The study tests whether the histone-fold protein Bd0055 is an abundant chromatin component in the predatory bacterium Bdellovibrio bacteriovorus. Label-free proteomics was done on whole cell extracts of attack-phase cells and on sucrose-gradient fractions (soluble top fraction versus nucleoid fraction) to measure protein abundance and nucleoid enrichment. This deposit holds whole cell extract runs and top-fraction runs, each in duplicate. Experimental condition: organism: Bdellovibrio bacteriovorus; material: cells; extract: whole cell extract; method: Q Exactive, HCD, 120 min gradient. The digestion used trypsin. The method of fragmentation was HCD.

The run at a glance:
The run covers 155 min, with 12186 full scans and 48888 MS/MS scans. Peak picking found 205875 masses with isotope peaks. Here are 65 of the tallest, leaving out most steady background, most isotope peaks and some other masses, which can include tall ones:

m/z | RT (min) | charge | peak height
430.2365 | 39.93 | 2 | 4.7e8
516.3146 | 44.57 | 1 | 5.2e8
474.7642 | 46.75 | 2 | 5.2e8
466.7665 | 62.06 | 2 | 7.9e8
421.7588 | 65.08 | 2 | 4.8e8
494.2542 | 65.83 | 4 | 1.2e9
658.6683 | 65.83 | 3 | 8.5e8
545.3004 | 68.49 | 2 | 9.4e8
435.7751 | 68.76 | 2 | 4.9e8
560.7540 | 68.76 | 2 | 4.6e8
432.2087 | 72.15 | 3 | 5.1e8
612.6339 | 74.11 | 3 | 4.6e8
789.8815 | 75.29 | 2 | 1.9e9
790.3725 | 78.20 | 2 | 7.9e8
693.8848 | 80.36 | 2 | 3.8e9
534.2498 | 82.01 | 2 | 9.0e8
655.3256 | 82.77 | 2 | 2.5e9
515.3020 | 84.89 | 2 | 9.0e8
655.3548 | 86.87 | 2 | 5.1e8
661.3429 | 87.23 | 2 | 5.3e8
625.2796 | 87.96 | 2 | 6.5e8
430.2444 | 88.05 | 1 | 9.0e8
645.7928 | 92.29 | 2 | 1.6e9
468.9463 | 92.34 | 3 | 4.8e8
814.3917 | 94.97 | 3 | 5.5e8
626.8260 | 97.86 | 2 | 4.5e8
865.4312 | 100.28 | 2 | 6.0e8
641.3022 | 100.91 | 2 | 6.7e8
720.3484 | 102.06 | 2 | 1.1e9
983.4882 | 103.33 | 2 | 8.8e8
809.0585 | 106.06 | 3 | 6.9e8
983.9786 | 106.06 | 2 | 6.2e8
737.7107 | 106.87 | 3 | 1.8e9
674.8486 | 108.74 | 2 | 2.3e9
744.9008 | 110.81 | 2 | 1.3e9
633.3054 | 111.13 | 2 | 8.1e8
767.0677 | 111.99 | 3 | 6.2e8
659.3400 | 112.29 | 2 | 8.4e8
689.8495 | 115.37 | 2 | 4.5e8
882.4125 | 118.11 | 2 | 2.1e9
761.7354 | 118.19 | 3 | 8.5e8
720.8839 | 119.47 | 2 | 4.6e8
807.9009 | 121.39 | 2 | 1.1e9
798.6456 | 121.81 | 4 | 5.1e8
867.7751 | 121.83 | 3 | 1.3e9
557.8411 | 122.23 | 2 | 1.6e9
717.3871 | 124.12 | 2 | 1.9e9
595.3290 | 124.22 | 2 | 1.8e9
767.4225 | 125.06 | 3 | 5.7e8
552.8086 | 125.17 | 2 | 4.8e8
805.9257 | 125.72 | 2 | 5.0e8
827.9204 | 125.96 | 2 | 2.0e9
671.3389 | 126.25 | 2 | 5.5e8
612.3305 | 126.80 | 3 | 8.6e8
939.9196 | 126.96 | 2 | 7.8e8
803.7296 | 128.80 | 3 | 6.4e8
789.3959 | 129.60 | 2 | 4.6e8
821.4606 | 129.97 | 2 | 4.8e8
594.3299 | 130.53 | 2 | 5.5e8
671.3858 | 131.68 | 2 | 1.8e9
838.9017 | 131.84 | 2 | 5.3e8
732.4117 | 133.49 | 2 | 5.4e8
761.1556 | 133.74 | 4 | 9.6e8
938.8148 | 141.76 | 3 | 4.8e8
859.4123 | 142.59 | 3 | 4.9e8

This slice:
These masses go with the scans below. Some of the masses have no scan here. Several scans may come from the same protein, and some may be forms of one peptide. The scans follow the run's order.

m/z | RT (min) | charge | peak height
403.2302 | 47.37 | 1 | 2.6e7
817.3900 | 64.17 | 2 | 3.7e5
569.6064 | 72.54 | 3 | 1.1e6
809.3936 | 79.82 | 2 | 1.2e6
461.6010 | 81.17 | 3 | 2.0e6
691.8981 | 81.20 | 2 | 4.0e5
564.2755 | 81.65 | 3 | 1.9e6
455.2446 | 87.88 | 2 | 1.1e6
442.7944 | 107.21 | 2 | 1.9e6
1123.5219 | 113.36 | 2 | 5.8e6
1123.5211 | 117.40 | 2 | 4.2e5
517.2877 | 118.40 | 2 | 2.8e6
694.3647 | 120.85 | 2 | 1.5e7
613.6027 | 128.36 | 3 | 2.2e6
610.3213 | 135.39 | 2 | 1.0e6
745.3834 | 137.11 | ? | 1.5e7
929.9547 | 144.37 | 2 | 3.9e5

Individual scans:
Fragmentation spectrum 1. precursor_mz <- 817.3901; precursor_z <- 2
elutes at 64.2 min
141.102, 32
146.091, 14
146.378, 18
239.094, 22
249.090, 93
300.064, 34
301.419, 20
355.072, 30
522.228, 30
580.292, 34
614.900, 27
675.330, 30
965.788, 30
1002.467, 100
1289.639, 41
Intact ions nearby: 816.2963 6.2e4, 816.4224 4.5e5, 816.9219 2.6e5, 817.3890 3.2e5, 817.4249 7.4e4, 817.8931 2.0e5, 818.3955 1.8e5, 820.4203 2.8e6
Top candidate: M[+15.9949]TLNGVTYSATGSTSK
Match probability: 0.60
Next best: other, probability 0.40
Explained peaks: y6 (580.292) | y10 (1002.467) | b2 +M[+15.9949]T (249.090)

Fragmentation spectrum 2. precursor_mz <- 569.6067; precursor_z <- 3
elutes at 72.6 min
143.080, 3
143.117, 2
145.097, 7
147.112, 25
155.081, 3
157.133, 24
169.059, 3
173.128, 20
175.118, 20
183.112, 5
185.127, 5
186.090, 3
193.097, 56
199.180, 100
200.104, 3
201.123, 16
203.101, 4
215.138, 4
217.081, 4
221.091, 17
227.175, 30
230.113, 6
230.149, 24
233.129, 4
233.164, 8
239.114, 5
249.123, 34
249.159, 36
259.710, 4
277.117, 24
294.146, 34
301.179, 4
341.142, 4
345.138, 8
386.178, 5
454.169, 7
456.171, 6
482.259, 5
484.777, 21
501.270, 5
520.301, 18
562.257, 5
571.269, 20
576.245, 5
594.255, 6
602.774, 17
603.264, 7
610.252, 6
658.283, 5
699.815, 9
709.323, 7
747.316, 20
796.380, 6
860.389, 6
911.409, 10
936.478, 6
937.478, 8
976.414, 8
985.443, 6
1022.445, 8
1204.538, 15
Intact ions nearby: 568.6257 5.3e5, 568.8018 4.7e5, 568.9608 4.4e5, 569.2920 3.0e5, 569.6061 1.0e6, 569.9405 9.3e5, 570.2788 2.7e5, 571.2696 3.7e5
Top candidate: IIFETQDLHNSDM[+15.9949]K
Match probability: 0.99
Explained peaks: y1 +K (147.112) | y2 +M[+15.9949] (294.146) | y5 +NSD (610.252) | y6 +H (747.316) | y7 +L (860.389) | y10 +TQD (1204.538) | y10^2 (602.774) | b2 +II (227.175) | y2-64 (230.149) | y2-17 (277.117) | y10-17^2 (594.255) | y11-18^2 (658.283) | a2 (199.180) | internal TQD (345.138) | internal HNSD (454.169)

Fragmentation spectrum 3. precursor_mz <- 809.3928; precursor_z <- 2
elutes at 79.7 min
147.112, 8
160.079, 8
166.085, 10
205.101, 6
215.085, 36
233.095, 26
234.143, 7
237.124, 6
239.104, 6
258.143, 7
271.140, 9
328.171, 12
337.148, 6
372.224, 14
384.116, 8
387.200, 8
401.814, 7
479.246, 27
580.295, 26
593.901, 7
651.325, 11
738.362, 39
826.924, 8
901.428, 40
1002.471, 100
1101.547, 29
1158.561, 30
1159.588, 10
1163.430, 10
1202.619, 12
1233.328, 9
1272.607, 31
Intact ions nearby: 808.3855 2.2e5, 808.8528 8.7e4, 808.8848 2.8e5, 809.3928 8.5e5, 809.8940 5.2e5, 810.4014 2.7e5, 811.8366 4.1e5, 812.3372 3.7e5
Top candidate: MTLNGVTYSATGSTSK
Match probability: 0.99
Explained peaks: y1 +K (147.112) | y2 +S (234.143) | y5 +GST (479.246) | y6 +T (580.295) | y7 +A (651.325) | y8 +S (738.362) | y9 +Y (901.428) | y10 +T (1002.471) | y11 +V (1101.547) | y12 +G (1158.561) | y13 +N (1272.607) | b2 +MT (233.095) | b2-18 (215.085) | b3-18 (328.171) | a2 (205.101) | internal GVT (258.143) | internal NGV (271.140)

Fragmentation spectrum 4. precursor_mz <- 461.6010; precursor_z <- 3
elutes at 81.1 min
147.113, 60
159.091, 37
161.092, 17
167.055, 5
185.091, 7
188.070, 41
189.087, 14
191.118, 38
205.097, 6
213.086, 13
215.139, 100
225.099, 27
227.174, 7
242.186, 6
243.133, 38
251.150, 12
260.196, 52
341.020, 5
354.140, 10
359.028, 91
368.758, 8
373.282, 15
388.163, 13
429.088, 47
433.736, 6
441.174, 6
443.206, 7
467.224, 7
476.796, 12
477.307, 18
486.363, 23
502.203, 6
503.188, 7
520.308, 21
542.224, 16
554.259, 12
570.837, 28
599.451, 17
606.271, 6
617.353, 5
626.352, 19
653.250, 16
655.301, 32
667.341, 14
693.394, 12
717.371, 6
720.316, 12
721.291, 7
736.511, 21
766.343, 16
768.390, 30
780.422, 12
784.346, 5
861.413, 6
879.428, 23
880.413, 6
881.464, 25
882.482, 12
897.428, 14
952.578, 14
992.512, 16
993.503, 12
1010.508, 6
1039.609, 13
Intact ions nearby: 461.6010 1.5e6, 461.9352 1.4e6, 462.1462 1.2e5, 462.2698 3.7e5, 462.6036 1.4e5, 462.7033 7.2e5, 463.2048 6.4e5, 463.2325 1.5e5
Top candidate: LETSSEHILILK
Match probability: 0.99
Explained peaks: y1 +K (147.113) | y2 +L (260.196) | y3 +I (373.282) | y4 +L (486.363) | y5 +I (599.451) | y6 +H (736.511) | y6^2 (368.758) | y8 +SE (952.578) | y8^2 (476.796) | y9 +S (1039.609) | y9^2 (520.308) | y10^2 +T (570.837) | b2 +LE (243.133) | b7 (784.346) | b8 +I (897.428) | b9 +L (1010.508) | y2-18 (242.186) | y11-18^2 (626.352) | b7-18 (766.343) | b8-18 (879.428) | b9-18 (992.512) | a2 (215.139) | internal TS-28 (161.092) | internal TS (189.087) | internal IL (227.174) | internal HI (251.150) | internal SEH (354.140) | internal SSEH (441.174) | internal SEHI (467.224)

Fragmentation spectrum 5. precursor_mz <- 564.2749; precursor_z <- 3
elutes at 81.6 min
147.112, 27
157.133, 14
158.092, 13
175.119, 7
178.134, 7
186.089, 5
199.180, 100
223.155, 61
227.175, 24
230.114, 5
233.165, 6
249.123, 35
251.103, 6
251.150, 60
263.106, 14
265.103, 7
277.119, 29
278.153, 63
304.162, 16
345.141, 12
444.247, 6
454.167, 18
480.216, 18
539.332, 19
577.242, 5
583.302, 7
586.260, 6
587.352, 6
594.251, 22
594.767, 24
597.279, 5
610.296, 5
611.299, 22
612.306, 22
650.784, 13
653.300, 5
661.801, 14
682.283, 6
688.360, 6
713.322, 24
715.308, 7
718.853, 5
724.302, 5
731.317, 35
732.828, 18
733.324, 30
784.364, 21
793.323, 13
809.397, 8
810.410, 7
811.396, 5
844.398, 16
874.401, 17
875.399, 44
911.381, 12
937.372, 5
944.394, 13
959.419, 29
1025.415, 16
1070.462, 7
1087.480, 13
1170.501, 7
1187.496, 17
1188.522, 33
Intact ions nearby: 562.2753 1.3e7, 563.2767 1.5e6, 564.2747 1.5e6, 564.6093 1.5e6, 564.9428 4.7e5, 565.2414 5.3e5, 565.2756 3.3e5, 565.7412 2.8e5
Relative to scan 2, this peptide measures about 16.00 Da lighter. Shared peaks include that scan's b2 and y1. Moved by the same mass: that scan's y2 to 278.153, y5 to 594.251, y6 to 731.317, y7 to 844.398, y10 to 1188.522.
Top candidate: IIFETQDLHNSDMK
Match probability: 0.99
Explained peaks: y1 +K (147.112) | y2 +M (278.153) | y4 +SD (480.216) | y5 +N (594.251) | y6 +H (731.317) | y7 +L (844.398) | y8 +D (959.419) | y9 +Q (1087.480) | y10 +T (1188.522) | y10^2 (594.767) | y12^2 +FE (732.828) | b2 +II (227.175) | y9-17 (1070.462) | y10-18 (1170.501) | y10-17^2 (586.260) | y11-17^2 (650.784) | y12-17^2 (724.302) | a2 (199.180) | internal LH-28 (223.155) | internal TQ (230.114) | internal FE-28 (249.123) | internal LH (251.150) | internal FE (277.119) | internal TQD (345.141) | internal HNSD (454.167) | y12^2+i (733.324)

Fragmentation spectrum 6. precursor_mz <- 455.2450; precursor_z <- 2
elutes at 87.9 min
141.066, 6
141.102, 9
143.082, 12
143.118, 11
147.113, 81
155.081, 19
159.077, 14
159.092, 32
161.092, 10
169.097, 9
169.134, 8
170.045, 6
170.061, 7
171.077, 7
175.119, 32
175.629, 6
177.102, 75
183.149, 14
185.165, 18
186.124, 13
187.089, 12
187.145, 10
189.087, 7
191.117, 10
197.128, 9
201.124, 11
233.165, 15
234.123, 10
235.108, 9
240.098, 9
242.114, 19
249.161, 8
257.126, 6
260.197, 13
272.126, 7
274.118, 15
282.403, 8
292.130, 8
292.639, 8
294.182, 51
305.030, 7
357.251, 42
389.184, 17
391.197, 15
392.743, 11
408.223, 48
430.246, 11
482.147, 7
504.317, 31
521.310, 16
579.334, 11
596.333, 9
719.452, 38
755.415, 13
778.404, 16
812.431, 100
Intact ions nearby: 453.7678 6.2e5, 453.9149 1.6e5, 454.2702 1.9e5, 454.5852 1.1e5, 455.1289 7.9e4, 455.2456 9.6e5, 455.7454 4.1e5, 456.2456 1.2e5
Top candidate: PGSFINFK
Match probability: 0.99
Explained peaks: y1 +K (147.113) | y2 +F (294.182) | y3 +N (408.223) | y4 +I (521.310) | y6 +SF (755.415) | y7 +G (812.431) | b2 +PG (155.081) | b3 +S (242.114) | b4 +F (389.184) | y3-17 (391.197) | internal GSF-18 (274.118) | internal GSF (292.130)

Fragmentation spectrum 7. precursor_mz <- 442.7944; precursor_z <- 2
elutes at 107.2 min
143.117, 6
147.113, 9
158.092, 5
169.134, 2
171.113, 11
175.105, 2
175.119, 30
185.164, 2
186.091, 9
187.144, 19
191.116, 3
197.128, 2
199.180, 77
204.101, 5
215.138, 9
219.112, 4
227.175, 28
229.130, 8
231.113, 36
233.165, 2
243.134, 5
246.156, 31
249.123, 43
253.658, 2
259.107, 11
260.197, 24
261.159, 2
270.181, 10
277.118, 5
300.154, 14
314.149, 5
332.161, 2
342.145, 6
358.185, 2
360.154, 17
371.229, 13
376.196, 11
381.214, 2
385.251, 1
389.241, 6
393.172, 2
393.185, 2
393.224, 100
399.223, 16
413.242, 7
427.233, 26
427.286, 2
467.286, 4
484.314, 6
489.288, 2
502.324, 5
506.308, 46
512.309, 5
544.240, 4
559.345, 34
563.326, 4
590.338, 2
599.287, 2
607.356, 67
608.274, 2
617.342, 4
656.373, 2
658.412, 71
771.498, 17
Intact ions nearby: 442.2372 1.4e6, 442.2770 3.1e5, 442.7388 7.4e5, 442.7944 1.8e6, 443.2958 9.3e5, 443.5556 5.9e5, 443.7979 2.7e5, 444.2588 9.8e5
Top candidate: LLVGLELK
Match probability: 0.99
Explained peaks: y1 +K (147.113) | y2 +L (260.197) | y3 +E (389.241) | y4 +L (502.324) | y5 +G (559.345) | y6 +V (658.412) | y7 +L (771.498) | b2 +LL (227.175) | y3-18 (371.229) | y4-18 (484.314) | a2 (199.180) | internal LVG (270.181) | internal GLE (300.154) | internal VGLE (399.223) | internal GLEL (413.242)

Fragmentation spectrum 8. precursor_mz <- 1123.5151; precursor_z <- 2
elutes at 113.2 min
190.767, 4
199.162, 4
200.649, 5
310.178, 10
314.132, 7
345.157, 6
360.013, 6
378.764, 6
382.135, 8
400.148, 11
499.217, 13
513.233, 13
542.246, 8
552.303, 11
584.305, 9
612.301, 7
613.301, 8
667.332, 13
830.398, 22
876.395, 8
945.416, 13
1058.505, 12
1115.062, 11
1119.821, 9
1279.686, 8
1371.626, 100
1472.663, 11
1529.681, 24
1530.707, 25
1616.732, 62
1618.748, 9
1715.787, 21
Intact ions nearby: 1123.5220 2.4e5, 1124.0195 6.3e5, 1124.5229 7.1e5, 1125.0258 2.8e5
Top candidate: LSGDGTVSGTPTDIDYDLEYK
Match probability: 0.90
Explained peaks: y2 +YK (310.178) | y4 +LE (552.303) | y5 +D (667.332) | y6 +Y (830.398) | y7 +D (945.416) | y8 +I (1058.505) | y11 +PTD (1371.626) | y12 +T (1472.663) | y13 +G (1529.681) | y14 +S (1616.732) | y15 +V (1715.787) | b6-18 (513.233) | b7-18 (612.301) | internal PTD (314.132) | internal PTDID (542.246)

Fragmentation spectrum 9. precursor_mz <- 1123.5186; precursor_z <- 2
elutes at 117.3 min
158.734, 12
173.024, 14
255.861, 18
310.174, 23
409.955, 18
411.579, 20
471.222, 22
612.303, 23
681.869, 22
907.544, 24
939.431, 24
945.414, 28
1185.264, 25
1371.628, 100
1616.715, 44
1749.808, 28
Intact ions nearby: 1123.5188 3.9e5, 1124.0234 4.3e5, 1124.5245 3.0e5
Same precursor as scan 8, but 4 min later. Shared peaks include that scan's y2, y7, y11 and y14.
Top candidate: LSGDGTVSGTPTDIDYDLEYK
Match probability: 0.60
Next best: other, probability 0.40
Explained peaks: y2 +YK (310.174) | y7 (945.414) | y11 (1371.628) | y14 +SGT (1616.715) | b7-18 (612.303)

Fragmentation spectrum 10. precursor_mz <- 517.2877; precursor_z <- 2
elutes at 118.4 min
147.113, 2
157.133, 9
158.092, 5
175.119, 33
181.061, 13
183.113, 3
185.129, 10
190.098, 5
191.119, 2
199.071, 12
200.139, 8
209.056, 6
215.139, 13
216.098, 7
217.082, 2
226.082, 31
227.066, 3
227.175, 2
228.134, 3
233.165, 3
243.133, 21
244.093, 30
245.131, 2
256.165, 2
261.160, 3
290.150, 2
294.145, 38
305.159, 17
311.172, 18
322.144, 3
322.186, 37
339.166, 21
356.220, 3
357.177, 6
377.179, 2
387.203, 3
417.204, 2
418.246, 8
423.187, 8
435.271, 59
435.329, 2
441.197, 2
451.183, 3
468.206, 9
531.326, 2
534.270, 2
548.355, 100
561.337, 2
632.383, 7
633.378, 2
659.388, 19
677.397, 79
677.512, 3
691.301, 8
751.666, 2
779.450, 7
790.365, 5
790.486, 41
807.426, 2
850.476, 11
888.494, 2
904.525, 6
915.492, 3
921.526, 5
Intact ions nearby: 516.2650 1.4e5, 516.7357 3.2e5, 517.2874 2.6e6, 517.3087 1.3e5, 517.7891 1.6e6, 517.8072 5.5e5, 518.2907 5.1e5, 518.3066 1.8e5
Top candidate: ENLELLFR
Match probability: 0.99
Explained peaks: y1 +R (175.119) | y2 +F (322.186) | y3 +L (435.271) | y4 +L (548.355) | y5 +E (677.397) | y6 +L (790.486) | y7 +N (904.525) | b2 +EN (244.093) | b3 +L (357.177) | y1-17 (158.092) | y2-17 (305.159) | y3-17 (418.246) | y4-17 (531.326) | y5-18 (659.388) | b2-18 (226.082) | b2-17 (227.066) | b3-18 (339.166) | b4-18 (468.206) | a2 (216.098) | internal NL-28 (200.139) | internal LE-28 (215.139) | internal LL (227.175) | internal NL (228.134) | internal LF-28 (233.165) | internal LE (243.133) | internal LF (261.160) | internal LEL (356.220)

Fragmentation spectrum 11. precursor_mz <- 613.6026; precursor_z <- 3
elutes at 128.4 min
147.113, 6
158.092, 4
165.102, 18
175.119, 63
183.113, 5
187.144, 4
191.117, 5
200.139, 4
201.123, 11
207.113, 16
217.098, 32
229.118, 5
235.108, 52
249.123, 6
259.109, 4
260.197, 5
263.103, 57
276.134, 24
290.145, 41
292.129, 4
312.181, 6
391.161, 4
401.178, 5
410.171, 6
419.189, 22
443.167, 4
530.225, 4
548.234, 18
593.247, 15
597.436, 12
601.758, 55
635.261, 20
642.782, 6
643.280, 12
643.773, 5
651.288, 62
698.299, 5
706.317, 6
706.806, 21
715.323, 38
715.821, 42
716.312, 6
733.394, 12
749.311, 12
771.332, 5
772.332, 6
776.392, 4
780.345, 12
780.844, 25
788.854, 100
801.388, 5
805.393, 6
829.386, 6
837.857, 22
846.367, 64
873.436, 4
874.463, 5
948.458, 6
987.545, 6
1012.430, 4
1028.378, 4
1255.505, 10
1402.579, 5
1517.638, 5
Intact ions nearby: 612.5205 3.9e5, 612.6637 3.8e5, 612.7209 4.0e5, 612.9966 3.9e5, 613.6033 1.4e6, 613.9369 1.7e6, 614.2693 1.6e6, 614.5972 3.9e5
Top candidate: no confident match

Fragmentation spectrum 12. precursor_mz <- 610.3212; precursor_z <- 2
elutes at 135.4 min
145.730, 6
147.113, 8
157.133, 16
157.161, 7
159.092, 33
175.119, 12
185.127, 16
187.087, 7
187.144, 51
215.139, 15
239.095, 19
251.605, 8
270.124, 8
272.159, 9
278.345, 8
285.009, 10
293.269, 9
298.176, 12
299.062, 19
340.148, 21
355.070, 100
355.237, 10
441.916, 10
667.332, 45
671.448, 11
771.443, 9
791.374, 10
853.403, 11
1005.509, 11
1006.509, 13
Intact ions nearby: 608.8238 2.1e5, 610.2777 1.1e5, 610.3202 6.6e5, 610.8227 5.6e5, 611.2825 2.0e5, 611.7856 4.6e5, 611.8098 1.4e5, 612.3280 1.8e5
Top candidate: no confident match

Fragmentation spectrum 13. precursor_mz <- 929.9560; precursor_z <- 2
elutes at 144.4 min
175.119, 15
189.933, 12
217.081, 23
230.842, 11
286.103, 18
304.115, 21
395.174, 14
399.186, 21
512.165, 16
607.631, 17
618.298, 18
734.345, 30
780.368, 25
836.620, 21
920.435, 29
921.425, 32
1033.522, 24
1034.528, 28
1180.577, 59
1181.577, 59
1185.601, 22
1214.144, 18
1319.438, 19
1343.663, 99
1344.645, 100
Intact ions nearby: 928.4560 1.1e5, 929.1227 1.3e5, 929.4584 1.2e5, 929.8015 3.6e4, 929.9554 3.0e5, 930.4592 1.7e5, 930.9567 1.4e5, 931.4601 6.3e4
Top candidate: TDSLVYFLWAMDEIR
Match probability: 0.99
Explained peaks: y1 +R (175.119) | y6 (734.345) | y7 +W (920.435) | y8 +L (1033.522) | y9 +F (1180.577) | y10 +Y (1343.663) | b2 +TD (217.081) | b3 +S (304.115) | b3-18 (286.103) | b4-18 (399.186) | p-17^2 (921.425) | y8+i (1034.528) | y9+i (1181.577)

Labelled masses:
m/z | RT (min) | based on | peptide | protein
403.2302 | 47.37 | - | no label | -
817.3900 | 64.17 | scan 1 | M[+15.9949]TLNGVTYSATGSTSK (uncertain) | Outer membrane protein beta-barrel domain-containing protein (Q6MIT7), if the peptide is right
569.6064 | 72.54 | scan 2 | IIFETQDLHNSDM[+15.9949]K | trmB
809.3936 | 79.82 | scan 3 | MTLNGVTYSATGSTSK | Outer membrane protein beta-barrel domain-containing protein (Q6MIT7)
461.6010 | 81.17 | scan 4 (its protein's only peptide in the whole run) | LETSSEHILILK | cutA (rests on one peptide)
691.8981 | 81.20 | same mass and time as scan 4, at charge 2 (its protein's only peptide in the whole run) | LETSSEHILILK | cutA (rests on one peptide)
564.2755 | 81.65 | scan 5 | IIFETQDLHNSDMK | trmB
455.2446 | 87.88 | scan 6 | PGSFINFK | trmB
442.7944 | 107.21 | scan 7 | LLVGLELK | trmB
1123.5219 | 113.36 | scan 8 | LSGDGTVSGTPTDIDYDLEYK | Outer membrane protein beta-barrel domain-containing protein (Q6MIT7)
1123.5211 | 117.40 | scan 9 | LSGDGTVSGTPTDIDYDLEYK (uncertain) | Outer membrane protein beta-barrel domain-containing protein (Q6MIT7), if the peptide is right
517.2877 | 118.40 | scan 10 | ENLELLFR | trmB
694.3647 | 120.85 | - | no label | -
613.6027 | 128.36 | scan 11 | no label | -
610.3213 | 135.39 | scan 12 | no label | -
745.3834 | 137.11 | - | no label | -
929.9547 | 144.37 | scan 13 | TDSLVYFLWAMDEIR | trmB

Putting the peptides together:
- Scans 2, 5, 6, 7, 10 and 13: 5 peptides of tRNA (guanine-N(7)-)-methyltransferase (trmB, Q6MQU0). These scans cover residues 60-67, 130-137, 141-163 and 169-182 of its 209 residues.
- Scans 3 and 8: 2 peptides of Outer membrane protein beta-barrel domain-containing protein (Bd3061, Q6MIT7). These scans cover residues 37-57 and 91-106 of its 203 residues. Scans 1 and 9 may belong here too.